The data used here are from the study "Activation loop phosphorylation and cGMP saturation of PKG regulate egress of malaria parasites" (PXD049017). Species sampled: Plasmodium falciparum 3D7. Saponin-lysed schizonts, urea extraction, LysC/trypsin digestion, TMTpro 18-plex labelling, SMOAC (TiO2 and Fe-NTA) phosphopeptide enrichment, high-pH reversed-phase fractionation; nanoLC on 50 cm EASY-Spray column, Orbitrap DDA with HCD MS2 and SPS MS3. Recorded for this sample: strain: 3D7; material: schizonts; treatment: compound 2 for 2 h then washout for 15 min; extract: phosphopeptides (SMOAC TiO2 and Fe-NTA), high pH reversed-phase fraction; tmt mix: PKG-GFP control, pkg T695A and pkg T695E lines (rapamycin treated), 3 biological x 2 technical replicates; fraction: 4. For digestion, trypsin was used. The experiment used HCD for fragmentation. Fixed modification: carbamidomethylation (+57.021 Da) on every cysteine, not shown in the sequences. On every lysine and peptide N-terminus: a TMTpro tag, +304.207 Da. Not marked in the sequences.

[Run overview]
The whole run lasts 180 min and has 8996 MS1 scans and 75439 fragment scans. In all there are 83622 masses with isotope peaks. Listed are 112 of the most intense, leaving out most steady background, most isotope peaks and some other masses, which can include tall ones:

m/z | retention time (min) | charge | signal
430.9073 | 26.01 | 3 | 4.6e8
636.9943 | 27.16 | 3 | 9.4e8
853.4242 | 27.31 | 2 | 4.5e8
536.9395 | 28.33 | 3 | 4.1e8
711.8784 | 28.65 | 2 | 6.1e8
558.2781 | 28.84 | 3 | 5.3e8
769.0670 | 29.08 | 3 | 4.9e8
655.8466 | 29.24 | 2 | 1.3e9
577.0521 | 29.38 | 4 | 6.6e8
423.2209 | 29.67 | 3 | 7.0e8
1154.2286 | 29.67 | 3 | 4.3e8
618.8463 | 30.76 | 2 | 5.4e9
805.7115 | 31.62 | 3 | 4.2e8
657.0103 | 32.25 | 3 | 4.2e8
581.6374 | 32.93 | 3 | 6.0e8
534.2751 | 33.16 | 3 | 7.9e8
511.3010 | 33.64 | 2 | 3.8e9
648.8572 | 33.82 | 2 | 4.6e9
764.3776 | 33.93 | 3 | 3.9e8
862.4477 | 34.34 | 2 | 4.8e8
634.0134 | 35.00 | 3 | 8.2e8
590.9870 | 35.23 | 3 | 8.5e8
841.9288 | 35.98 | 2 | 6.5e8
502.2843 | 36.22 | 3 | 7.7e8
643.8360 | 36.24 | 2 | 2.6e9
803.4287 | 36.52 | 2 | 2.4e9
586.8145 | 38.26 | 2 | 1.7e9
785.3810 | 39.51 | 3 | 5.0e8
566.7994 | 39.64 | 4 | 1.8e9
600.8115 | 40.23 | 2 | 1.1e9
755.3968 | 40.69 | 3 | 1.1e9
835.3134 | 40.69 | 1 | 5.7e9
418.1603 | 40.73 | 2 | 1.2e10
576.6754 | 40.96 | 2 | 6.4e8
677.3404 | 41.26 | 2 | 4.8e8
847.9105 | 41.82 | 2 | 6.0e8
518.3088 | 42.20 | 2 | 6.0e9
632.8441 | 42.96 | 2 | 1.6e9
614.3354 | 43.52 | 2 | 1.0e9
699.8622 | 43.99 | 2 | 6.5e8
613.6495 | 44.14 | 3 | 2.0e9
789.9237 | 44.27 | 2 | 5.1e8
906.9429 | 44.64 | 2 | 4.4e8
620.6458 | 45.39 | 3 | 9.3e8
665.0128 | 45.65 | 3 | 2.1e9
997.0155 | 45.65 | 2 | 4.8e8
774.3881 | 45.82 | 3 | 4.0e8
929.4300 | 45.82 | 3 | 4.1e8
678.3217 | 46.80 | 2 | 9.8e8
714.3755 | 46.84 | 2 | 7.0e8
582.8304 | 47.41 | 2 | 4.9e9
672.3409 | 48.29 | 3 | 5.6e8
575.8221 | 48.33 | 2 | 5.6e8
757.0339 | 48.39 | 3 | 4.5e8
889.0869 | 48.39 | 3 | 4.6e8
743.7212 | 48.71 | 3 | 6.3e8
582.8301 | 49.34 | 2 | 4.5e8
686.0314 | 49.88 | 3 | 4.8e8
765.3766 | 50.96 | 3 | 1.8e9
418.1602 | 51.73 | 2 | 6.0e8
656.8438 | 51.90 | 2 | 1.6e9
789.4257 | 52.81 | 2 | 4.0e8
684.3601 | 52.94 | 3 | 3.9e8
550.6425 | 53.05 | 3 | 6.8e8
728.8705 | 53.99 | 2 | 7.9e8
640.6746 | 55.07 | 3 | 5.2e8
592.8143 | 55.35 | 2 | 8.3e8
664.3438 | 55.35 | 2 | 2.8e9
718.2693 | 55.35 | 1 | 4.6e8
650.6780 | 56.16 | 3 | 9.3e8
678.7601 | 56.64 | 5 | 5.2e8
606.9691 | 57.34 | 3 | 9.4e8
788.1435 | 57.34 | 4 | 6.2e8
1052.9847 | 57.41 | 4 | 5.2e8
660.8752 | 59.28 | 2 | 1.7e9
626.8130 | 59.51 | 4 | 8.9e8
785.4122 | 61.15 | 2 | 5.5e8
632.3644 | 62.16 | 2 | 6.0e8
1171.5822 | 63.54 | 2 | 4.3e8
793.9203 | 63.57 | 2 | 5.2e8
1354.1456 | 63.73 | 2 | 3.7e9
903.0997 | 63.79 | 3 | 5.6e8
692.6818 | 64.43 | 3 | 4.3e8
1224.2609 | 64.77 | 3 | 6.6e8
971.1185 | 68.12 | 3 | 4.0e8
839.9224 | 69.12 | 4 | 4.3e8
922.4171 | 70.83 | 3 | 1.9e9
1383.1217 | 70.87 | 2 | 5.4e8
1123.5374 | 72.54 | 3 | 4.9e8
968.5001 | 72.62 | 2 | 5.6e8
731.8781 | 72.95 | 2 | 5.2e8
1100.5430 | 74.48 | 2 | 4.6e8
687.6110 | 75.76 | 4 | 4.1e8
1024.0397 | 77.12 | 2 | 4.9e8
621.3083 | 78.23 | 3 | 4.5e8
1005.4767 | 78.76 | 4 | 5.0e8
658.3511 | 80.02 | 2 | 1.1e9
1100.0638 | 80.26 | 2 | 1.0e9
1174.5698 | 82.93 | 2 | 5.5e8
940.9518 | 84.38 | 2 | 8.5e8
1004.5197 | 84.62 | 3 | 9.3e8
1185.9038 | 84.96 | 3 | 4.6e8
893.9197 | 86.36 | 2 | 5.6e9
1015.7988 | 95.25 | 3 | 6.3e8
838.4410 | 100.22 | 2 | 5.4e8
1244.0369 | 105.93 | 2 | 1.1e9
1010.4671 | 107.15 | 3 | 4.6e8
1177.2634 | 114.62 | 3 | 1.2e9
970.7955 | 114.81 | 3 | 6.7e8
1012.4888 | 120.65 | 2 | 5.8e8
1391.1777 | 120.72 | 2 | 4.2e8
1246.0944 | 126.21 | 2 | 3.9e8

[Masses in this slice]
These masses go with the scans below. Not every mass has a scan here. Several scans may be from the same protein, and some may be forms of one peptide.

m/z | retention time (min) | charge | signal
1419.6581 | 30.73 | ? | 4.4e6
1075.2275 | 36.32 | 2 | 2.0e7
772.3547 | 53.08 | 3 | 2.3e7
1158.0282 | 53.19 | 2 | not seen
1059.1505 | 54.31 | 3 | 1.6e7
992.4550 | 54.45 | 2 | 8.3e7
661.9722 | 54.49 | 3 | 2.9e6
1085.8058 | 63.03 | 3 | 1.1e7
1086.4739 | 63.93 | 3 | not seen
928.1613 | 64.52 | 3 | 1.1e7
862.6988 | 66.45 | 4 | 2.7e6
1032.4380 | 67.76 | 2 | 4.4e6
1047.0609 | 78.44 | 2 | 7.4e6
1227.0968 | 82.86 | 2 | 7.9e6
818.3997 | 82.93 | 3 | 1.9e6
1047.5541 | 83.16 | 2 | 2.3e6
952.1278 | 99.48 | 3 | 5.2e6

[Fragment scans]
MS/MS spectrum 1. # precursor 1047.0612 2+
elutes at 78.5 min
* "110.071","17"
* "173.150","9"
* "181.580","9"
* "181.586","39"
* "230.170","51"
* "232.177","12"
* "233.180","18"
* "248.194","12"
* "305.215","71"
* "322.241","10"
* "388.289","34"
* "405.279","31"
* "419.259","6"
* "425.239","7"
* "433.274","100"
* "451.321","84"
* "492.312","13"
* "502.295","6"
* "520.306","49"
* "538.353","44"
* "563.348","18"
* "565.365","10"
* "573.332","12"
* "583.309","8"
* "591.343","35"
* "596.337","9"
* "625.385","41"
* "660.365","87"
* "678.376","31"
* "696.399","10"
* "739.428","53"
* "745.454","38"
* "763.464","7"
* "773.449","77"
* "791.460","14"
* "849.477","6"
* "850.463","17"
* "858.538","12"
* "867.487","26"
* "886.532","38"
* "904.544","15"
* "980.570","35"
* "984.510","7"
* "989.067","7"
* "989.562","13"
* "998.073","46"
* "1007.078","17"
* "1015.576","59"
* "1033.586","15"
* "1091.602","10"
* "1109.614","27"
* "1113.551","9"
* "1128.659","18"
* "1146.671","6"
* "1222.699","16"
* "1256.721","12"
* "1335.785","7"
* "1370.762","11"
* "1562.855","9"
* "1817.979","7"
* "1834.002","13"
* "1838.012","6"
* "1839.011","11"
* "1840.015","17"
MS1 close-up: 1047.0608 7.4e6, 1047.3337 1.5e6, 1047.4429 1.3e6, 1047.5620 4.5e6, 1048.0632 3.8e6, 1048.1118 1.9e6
Suggested sequence: QSAS(+79.97)IIELQNSSK (confidence 99%)
Explained peaks:
y1 451.321
y2 538.353
y3 625.385
y4 739.428
y5 867.487
y6 980.570
y7 1109.614
y8 1222.699
y9 1335.785
b1 433.274
b2 520.306
b3 591.343
b6 984.510
b7 1113.551
y5-18 849.477
y5-17 850.463
y7-18 1091.602
b2-18 502.295
b3-18 573.332
b4-98 660.365
b5-98 773.449
b6-98 886.532
b7-98 1015.576
b8-98 1128.659
b9-98 1256.721
b10-98 1370.762
a1 405.279
a2 492.312
a3 563.348
precursor-98^2 998.073
whole tag 305.215

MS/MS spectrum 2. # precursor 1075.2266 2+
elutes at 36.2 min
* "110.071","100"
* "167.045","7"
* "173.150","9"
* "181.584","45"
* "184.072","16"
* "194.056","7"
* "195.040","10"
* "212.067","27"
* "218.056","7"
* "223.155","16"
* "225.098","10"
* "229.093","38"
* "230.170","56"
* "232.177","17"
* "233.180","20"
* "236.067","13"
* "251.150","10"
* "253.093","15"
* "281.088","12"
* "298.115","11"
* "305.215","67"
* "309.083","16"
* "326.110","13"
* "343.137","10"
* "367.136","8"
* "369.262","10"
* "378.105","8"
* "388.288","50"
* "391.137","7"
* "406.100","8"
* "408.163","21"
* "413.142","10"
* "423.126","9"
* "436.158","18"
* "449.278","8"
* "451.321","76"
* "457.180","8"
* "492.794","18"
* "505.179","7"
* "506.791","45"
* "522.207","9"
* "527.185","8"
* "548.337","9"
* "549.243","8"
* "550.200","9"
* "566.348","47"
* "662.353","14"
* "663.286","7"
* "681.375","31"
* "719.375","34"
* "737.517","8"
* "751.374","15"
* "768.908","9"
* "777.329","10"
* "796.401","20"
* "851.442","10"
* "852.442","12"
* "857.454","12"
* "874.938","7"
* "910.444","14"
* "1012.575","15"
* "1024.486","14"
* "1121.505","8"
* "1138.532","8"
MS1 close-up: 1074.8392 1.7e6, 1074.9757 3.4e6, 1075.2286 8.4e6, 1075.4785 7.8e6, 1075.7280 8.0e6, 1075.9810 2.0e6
Suggested sequence: none found

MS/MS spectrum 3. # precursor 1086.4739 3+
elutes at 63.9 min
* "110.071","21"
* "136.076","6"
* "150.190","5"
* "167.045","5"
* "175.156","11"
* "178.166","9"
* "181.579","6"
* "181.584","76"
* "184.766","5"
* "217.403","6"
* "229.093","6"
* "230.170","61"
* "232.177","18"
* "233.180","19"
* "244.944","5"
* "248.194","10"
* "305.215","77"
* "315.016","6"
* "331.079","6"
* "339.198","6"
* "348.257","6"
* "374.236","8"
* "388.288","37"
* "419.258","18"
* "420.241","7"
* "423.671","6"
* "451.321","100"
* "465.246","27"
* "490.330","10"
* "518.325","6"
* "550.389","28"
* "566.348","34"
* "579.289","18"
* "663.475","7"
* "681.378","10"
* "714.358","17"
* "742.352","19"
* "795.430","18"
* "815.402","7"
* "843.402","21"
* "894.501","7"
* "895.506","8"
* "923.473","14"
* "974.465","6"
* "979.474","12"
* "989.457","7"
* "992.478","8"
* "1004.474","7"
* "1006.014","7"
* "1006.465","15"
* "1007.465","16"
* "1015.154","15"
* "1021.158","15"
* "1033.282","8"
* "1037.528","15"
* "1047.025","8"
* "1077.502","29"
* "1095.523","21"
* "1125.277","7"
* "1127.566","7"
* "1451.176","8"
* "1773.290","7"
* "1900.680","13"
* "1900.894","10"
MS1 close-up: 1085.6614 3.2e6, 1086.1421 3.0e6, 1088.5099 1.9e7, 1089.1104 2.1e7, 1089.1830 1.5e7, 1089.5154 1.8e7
Suggested sequence: CNYTYASS(+79.97)DS(+79.97)KDGDNQDDK isolated at M+2 (confidence 35%); or CNYTYAS(+79.97)S(+79.97)DSKDGDNQDDK isolated at M+2 (confidence 35%); or CNYTYAS(+79.97)SDS(+79.97)KDGDNQDDK isolated at M+2 (confidence 30%)
The doubt is over which residue is modified.
Explained peaks under the best match:
y1 451.321
y2 566.348
y3 681.378
y5 923.473
y7 1095.523
b1 465.246
b2 579.289
b3 742.352
b4 843.402
b5 1006.465
b6 1077.502
a3 714.358
a4 815.402
imm(Y) 136.076
whole tag 305.215
b5 M+1 1007.465

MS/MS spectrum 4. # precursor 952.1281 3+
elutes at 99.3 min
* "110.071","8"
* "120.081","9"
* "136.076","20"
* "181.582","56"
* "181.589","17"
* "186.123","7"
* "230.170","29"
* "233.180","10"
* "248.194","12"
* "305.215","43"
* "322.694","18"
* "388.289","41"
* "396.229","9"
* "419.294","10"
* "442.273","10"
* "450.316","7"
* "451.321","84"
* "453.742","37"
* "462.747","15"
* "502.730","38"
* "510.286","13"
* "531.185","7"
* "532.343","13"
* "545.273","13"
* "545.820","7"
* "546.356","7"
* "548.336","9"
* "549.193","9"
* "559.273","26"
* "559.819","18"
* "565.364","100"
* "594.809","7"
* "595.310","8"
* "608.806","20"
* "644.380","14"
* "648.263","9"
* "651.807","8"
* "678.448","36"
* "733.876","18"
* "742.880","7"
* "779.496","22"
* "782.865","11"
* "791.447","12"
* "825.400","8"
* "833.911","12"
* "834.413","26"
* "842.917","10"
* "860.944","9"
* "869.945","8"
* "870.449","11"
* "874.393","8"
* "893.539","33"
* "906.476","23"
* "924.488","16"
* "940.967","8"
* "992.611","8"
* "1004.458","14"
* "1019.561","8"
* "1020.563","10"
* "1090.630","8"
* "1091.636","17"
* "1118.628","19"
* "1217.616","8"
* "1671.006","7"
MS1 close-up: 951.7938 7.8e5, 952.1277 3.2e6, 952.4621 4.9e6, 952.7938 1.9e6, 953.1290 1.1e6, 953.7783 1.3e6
Suggested sequence: RNS(+79.97)FDLVYS(+79.97)DSNVNTINK (confidence 40%); or RNS(+79.97)FDLVYSDS(+79.97)NVNTINK (confidence 35%); or RNS(+79.97)FDLVY(+79.97)SDSNVNTINK (confidence 20%)
The doubt is over which residue is modified.
Explained peaks under the best match:
y1 451.321
y2 565.364
y3 678.448
y4 779.496
y5 893.539
y6 992.611
b5 1004.458
b5^2 502.730
b6^2 559.273
b7^2 608.806
y2-17 548.336
b3-98 644.380
b3-98^2 322.694
b4-98 791.447
b4-98^2 396.229
b5-98 906.476
b5-98^2 453.742
b6-98 1019.561
b6-98^2 510.286
b7-98 1118.628
b7-98^2 559.819
imm(F) 120.081
imm(Y) 136.076
whole tag 305.215

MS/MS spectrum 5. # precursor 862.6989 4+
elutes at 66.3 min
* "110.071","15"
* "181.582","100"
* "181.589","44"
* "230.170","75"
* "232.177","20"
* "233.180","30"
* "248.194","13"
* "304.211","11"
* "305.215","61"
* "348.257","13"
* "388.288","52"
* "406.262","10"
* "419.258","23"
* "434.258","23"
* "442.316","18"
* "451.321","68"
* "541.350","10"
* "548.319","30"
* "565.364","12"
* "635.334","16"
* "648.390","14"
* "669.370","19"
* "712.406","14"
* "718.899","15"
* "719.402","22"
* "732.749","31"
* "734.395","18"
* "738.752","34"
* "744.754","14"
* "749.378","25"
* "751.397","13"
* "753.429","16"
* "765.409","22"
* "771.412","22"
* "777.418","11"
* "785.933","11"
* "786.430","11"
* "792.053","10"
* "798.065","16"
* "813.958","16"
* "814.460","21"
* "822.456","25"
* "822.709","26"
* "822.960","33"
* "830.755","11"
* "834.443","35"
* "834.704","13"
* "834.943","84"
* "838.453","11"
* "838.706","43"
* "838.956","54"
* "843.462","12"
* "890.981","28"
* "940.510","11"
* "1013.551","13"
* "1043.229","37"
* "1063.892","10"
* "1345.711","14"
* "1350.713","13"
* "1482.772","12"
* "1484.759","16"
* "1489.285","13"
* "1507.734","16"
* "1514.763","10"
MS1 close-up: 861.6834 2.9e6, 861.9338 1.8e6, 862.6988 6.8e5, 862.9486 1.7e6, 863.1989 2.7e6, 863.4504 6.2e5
Suggested sequence: NSENIKEEDIPT(+79.97)EDM(+15.99)DKK (confidence 90%)
Explained peaks:
y1 451.321
y2^2 442.316
b1 419.258
b3 635.334
b4 749.378
b7^2 712.406
b9^2 834.443
b10^2 890.981
whole tag 305.215

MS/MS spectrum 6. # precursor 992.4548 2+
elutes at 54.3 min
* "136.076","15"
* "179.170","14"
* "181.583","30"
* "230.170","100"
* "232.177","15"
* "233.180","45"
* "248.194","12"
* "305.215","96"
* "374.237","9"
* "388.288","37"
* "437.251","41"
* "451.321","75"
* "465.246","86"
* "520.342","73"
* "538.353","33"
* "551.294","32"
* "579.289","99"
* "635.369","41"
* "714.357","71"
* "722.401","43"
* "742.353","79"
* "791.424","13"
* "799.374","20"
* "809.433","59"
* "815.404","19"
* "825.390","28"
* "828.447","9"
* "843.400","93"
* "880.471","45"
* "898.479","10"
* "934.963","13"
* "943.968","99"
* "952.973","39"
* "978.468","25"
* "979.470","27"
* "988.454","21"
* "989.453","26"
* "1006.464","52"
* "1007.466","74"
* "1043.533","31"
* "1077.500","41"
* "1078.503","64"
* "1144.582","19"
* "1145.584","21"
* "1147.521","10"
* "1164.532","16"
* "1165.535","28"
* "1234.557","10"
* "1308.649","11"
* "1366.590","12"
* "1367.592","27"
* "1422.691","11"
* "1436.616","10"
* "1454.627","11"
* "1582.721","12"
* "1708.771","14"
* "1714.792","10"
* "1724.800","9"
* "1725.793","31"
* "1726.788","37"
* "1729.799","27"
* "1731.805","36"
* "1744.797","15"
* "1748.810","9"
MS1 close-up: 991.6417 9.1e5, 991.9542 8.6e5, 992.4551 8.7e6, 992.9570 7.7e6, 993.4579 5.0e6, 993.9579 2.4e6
Suggested sequence: CNYTYASSDS(+79.97)K (confidence 98%)
Explained peaks:
y1 451.321
b1 465.246
b2 579.289
b3 742.353
b4 843.400
b5 1006.464
b6 1077.500
b7 1164.532
b9 1366.590
y2-98 520.342
y3-98 635.369
y4-98 722.401
y5-98 809.433
y6-98 880.471
y7-98 1043.533
y8-98 1144.582
b4-18 825.390
b5-18 988.454
a1 437.251
a2 551.294
a3 714.357
a4 815.404
a5 978.468
imm(Y) 136.076
whole tag 305.215
a5 M+1 979.470
y8-98 M+1 1145.584

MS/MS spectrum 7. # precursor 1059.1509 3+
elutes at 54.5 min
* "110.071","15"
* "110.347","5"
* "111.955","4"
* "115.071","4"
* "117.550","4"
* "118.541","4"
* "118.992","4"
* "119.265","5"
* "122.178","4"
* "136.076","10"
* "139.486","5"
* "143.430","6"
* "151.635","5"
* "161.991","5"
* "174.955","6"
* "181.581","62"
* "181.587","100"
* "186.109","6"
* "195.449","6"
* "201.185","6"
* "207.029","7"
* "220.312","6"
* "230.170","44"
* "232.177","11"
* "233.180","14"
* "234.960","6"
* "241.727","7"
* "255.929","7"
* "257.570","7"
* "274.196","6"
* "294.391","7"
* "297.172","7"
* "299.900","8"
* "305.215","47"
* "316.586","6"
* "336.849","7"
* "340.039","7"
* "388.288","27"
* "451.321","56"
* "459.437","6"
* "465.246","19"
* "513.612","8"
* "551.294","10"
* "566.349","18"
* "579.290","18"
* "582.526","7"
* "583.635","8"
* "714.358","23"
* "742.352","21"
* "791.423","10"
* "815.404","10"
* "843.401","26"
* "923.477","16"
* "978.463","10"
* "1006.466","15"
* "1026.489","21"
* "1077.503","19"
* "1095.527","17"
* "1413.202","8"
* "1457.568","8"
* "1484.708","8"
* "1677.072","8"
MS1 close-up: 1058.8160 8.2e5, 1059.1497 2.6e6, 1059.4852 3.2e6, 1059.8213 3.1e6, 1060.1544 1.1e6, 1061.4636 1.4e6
Suggested sequence: CNYTYASS(+79.97)DSKDGDNQDDK (confidence 40%); or CNYTYASSDS(+79.97)KDGDNQDDK (confidence 35%); or CNYTYAS(+79.97)SDSKDGDNQDDK (confidence 25%)
The doubt is over which residue is modified.
Explained peaks under the best match:
y1 451.321
y2 566.349
y5 923.477
y7 1095.527
b1 465.246
b2 579.290
b3 742.352
b4 843.401
b5 1006.466
b6 1077.503
y4-18 791.423
a2 551.294
a3 714.358
a4 815.404
precursor-98^3 1026.489
imm(Y) 136.076
whole tag 305.215

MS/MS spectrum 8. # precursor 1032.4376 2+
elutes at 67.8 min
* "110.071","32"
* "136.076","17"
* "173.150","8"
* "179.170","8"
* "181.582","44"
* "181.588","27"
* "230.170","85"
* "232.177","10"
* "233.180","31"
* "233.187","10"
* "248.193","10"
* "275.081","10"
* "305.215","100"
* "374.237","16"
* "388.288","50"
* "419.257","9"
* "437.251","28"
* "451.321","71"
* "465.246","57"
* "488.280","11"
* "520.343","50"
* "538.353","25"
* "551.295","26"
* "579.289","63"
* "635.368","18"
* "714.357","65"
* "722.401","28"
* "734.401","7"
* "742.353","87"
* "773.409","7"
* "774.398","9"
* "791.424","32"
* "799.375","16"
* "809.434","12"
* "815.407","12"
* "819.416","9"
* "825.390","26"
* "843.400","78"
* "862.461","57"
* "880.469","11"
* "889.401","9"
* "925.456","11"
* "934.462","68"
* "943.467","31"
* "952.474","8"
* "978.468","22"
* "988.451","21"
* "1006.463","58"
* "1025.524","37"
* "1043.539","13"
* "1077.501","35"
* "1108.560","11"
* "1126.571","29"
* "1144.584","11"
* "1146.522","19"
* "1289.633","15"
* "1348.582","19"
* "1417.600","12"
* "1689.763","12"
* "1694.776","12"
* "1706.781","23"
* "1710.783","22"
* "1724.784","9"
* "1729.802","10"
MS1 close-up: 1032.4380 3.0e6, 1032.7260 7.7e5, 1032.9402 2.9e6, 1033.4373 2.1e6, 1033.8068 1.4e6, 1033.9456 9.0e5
Against scan 6, this peptide measures about 79.97 Da heavier. The peaks in common include scan 6's b1, b2, b3, b4, b5, b6 and y1.
Suggested sequence: CNYTYAS(+79.97)SDS(+79.97)K (confidence 90%)
Explained peaks:
y1 451.321
b1 465.246
b2 579.289
b3 742.353
b4 843.400
b5 1006.463
b6 1077.501
y2-98 520.343
y3-98 635.368
y4-98 722.401
y5-98 889.401
b4-18 825.390
b5-18 988.451
b7-98 1146.522
b9-98 1348.582
a1 437.251
a2 551.295
a3 714.357
a4 815.407
a5 978.468
imm(Y) 136.076
whole tag 305.215

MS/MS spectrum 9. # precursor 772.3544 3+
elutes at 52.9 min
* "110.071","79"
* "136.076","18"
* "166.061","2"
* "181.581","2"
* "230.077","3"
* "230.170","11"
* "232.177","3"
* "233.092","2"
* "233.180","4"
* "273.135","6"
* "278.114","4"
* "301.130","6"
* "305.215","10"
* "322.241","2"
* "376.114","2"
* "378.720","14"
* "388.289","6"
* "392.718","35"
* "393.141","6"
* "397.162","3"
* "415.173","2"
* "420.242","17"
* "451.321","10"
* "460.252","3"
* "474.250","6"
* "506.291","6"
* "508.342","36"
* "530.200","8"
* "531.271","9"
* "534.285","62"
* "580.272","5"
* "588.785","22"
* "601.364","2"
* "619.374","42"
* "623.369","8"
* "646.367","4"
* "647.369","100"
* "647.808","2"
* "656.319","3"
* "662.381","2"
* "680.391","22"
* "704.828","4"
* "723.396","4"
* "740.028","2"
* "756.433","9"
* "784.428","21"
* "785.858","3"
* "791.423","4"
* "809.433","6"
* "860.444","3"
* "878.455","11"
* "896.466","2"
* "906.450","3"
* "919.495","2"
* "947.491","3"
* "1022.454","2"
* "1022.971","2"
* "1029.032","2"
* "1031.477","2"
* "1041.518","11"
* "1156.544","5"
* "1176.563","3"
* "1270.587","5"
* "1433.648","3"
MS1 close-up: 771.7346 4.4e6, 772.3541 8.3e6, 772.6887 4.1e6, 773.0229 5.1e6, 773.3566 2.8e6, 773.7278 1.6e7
Suggested sequence: DNIHYNDYS(+79.97)EGDGK (confidence 99%)
Explained peaks:
y1 451.321
y2 508.342
y3 623.369
y4 680.391
y5 809.433
b1 420.242
b2 534.285
b3 647.369
b4 784.428
b4^2 392.718
b5 947.491
b5^2 474.250
b6^2 531.271
b7 1176.563
b7^2 588.785
y4-18 662.381
y5-18 791.423
y6-98 878.455
y7-98 1041.518
y8-98 1156.544
y9-98 1270.587
y10-98 1433.648
y11-98^2 785.858
b7-17^2 580.272
b9-98^2 704.828
a2 506.291
a3 619.374
a4 756.433
a5 919.495
internal ND 230.077
internal HY-28 273.135
internal YN 278.114
internal HY 301.130
internal YND 393.141
internal HYN 415.173
internal HYND 530.200
imm(H) 110.071
imm(Y) 136.076
whole tag 305.215

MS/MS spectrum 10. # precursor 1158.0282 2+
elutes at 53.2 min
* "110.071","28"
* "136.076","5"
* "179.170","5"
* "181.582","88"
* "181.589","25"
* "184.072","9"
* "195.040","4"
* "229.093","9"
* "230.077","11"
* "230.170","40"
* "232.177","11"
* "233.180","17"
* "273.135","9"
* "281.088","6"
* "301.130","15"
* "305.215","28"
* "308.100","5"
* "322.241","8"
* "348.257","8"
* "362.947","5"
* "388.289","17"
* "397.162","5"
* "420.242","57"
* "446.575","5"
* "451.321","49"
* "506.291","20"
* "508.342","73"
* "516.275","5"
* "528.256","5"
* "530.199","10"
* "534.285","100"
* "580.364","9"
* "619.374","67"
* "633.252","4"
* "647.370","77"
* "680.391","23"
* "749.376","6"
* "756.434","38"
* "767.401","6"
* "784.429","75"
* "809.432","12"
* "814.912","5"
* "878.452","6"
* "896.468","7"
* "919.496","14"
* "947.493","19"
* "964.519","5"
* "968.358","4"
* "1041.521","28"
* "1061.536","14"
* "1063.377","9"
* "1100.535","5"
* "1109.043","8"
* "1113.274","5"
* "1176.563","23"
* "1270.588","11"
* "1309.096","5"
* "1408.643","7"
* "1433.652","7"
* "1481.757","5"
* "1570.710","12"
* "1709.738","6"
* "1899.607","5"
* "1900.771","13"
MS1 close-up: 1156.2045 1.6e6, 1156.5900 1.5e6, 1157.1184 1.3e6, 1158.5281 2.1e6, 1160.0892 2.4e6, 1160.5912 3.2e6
The same neutral mass as scan 9, at another charge and at about the same time. Recurring here: that scan's b3, b4, b5, b7, y1, y2, y4 and y5.
Suggested sequence: DNIHYNDYS(+79.97)EGDGK (confidence 99%)
Explained peaks:
y1 451.321
y2 508.342
y4 680.391
y5 809.432
b1 420.242
b2 534.285
b3 647.370
b4 784.429
b5 947.493
b6 1061.536
b7 1176.563
y6-98 878.452
y7-98 1041.521
y9-98 1270.588
y10-98 1433.652
y11-98 1570.710
b2-18 516.275
b4-17 767.401
b9-98 1408.643
b12-98 1709.738
a2 506.291
a3 619.374
a4 756.434
a5 919.496
precursor-98^2 1109.043
internal ND 230.077
internal HY-28 273.135
internal HY 301.130
internal NIHY 528.256
internal HYND 530.199
imm(H) 110.071
imm(Y) 136.076
whole tag 305.215

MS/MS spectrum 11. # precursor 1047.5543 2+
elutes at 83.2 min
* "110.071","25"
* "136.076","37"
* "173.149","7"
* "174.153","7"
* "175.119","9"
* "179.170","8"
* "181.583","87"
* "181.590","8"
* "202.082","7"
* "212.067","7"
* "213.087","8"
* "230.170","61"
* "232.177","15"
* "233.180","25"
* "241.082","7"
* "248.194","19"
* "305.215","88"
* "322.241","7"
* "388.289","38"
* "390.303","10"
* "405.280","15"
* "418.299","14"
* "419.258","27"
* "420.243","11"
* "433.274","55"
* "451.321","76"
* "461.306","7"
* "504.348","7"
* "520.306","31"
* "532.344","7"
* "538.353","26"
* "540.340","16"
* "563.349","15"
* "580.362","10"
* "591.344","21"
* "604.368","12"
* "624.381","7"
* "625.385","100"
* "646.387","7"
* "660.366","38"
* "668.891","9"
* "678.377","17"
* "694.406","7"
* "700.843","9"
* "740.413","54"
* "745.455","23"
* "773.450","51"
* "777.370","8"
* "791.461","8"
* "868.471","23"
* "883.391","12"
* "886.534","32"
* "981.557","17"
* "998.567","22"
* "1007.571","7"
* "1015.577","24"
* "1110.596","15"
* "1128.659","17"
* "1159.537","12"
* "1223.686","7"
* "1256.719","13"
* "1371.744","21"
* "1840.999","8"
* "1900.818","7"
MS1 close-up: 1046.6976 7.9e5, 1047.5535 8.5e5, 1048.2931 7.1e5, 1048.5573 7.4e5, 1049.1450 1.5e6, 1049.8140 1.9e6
Suggested sequence: QSAS(+79.97)IIELQNSSK isolated at M+1 (confidence 75%)
Explained peaks:
y1 451.321
y2 538.353
y3 625.385
b1 433.274
b2 520.306
b3 591.344
b4-98 660.366
b5-98 773.450
b6-98 886.534
b7-98 1015.577
b8-98 1128.659
b9-98 1256.719
a1 405.280
a3 563.349
whole tag 305.215

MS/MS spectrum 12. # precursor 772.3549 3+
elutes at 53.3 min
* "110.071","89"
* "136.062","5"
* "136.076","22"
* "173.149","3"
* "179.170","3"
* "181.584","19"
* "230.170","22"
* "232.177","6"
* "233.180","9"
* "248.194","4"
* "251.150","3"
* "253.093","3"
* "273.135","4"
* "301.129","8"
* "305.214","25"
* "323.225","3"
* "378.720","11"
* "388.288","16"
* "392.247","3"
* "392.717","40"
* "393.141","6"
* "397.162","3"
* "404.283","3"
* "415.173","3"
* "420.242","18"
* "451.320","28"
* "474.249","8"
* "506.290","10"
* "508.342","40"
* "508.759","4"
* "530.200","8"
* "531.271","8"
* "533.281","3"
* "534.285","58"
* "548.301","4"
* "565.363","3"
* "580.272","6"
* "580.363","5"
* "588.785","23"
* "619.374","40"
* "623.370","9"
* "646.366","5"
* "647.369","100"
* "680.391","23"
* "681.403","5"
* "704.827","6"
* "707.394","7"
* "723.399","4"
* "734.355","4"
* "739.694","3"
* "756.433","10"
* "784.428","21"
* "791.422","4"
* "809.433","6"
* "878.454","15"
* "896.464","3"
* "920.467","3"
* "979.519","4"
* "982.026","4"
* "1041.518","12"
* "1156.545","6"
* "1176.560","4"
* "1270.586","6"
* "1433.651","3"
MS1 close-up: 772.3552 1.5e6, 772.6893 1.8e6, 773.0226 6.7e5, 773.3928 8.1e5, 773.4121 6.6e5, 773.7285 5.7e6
Same neutral mass as scan 10, at another charge and at about the same time. Recurring here: that scan's b2, b3, b4, b7, y1, y2, y4 and y5.
Suggested sequence: DNIHYNDYS(+79.97)EGDGK (confidence 99%)
Explained peaks:
y1 451.320
y2 508.342
y3 623.370
y4 680.391
y5 809.433
b1 420.242
b2 534.285
b3 647.369
b4 784.428
b4^2 392.717
b5^2 474.249
b6^2 531.271
b7 1176.560
b7^2 588.785
y5-18 791.422
y6-98 878.454
y7-98 1041.518
y8-98 1156.545
y9-98 1270.586
y10-98 1433.651
b7-17^2 580.272
b9-98^2 704.827
a1 392.247
a2 506.290
a3 619.374
a4 756.433
precursor-98^3 739.694
internal IH 251.150
internal HY-28 273.135
internal HY 301.129
internal YND 393.141
internal HYN 415.173
internal HYND 530.200
imm(H) 110.071
imm(Y) 136.076
whole tag 305.214

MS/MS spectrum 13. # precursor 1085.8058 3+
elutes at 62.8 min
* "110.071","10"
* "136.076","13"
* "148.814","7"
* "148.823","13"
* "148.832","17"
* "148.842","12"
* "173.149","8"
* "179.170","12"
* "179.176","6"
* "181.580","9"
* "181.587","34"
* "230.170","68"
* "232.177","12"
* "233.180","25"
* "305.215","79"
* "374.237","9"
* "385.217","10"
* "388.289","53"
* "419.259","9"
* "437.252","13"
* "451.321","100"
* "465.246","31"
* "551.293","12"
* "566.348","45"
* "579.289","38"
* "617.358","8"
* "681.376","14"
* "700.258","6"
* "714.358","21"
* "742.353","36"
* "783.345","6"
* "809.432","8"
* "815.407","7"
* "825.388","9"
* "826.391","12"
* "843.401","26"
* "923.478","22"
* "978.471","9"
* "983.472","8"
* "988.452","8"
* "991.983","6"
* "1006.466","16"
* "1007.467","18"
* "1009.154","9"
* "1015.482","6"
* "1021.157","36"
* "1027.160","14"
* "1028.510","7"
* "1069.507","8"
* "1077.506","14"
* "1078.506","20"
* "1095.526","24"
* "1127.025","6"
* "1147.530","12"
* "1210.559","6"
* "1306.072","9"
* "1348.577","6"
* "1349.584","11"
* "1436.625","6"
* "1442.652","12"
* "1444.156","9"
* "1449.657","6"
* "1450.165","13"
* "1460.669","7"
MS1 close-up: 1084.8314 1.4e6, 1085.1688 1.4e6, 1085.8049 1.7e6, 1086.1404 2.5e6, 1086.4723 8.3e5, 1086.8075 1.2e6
Suggested sequence: CNYTYAS(+79.97)SDS(+79.97)KDGDNQDDK (confidence 40%); or CNYTYASS(+79.97)DS(+79.97)KDGDNQDDK (confidence 40%); or CNYTYAS(+79.97)S(+79.97)DSKDGDNQDDK (confidence 15%)
The doubt is over which residue is modified.
Explained peaks under the best match:
y1 451.321
y2 566.348
y3 681.376
y4 809.432
y5 923.478
y7 1095.526
y8 1210.559
b1 465.246
b2 579.289
b3 742.353
b4 843.401
b5 1006.466
b6 1077.506
y7-17 1078.506
b4-18 825.388
b5-18 988.452
b9-98 1348.577
a1 437.252
a2 551.293
a3 714.358
a4 815.407
a5 978.471
imm(Y) 136.076
whole tag 305.215
b5 M+1 1007.467

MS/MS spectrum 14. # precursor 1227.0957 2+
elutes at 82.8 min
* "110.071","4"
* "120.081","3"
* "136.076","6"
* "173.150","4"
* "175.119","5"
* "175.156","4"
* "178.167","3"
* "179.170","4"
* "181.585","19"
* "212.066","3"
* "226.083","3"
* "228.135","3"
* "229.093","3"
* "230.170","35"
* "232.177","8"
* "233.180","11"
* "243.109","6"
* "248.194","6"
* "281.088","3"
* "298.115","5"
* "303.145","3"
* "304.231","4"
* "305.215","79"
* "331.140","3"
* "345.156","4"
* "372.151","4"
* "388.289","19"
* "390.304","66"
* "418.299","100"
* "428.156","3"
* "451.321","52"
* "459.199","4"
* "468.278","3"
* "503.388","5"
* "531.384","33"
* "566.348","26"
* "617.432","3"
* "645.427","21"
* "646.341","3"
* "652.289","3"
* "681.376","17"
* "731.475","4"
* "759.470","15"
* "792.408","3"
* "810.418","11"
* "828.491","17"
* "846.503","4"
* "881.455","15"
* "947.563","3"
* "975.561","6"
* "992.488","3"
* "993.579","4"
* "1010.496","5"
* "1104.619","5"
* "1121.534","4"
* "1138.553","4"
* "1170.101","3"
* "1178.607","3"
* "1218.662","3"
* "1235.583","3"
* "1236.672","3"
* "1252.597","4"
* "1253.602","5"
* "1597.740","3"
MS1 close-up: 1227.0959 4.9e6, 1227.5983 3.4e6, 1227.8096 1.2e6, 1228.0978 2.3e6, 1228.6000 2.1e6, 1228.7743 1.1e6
Suggested sequence: IINNS(+79.97)FQNQEAEDDK (confidence 99%)
Explained peaks:
y1 451.321
y2 566.348
y3 681.376
y4 810.418
y5 881.455
y6 1010.496
y7 1138.553
y8 1252.597
b1 418.299
b2 531.384
b3 645.427
b4 759.470
y4-18 792.408
y6-18 992.488
y7-17 1121.534
y8-17 1235.583
b5-98 828.491
b6-98 975.561
a1 390.304
a2 503.388
a3 617.432
a4 731.475
internal IN 228.135
internal NN 229.093
internal QN 243.109
internal NQE 372.151
imm(F) 120.081
whole tag 305.215
y8 M+1 1253.602

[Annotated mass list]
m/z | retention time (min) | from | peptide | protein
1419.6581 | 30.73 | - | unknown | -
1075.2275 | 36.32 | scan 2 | unknown | -
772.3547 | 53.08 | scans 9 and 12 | DNIHYNDYS(+79.97)EGDGK | C2 domain-containing protein (O96168)
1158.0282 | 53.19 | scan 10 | DNIHYNDYS(+79.97)EGDGK | C2 domain-containing protein (O96168)
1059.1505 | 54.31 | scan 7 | CNYTYASS(+79.97)DSKDGDNQDDK (site uncertain) | Oxidation resistance protein 1 (C0H5G9)
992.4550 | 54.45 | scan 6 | CNYTYASSDS(+79.97)K | Oxidation resistance protein 1 (C0H5G9)
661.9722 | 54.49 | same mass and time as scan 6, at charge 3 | CNYTYASSDS(+79.97)K | Oxidation resistance protein 1 (C0H5G9)
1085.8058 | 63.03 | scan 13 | CNYTYAS(+79.97)SDS(+79.97)KDGDNQDDK (site uncertain) | Oxidation resistance protein 1 (C0H5G9)
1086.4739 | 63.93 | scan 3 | CNYTYASS(+79.97)DS(+79.97)KDGDNQDDK isolated at M+2 (site uncertain) | Oxidation resistance protein 1 (C0H5G9)
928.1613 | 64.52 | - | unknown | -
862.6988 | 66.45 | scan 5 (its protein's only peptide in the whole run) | NSENIKEEDIPT(+79.97)EDM(+15.99)DKK | Uncharacterized protein (Q8IKD5) (rests on one peptide)
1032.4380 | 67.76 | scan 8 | CNYTYAS(+79.97)SDS(+79.97)K | Oxidation resistance protein 1 (C0H5G9)
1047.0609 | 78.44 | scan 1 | QSAS(+79.97)IIELQNSSK | Oxidation resistance protein 1 (C0H5G9)
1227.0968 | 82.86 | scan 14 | IINNS(+79.97)FQNQEAEDDK | C2 domain-containing protein (O96168)
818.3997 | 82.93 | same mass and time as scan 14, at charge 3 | IINNS(+79.97)FQNQEAEDDK | C2 domain-containing protein (O96168)
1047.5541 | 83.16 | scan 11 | QSAS(+79.97)IIELQNSSK isolated at M+1 (uncertain) | Oxidation resistance protein 1 (C0H5G9), if the peptide is right
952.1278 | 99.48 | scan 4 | RNS(+79.97)FDLVYS(+79.97)DSNVNTINK (site uncertain) | Oxidation resistance protein 1 (C0H5G9)

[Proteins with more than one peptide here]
- Scans 1, 3, 4, 6, 7, 8 and 13: 4 peptides of Oxidation resistance protein 1 (PF3D7_1344100, C0H5G9). These scans cover residues 215-232, 493-505 and 680-698 of its 805 residues. Scan 11 may belong here too.
- Scans 9, 10, 12 and 14: 2 peptides of C2 domain-containing protein (PF3D7_0208100.1, O96168). These scans cover residues 1038-1052 and 1232-1245 of its 1789 residues.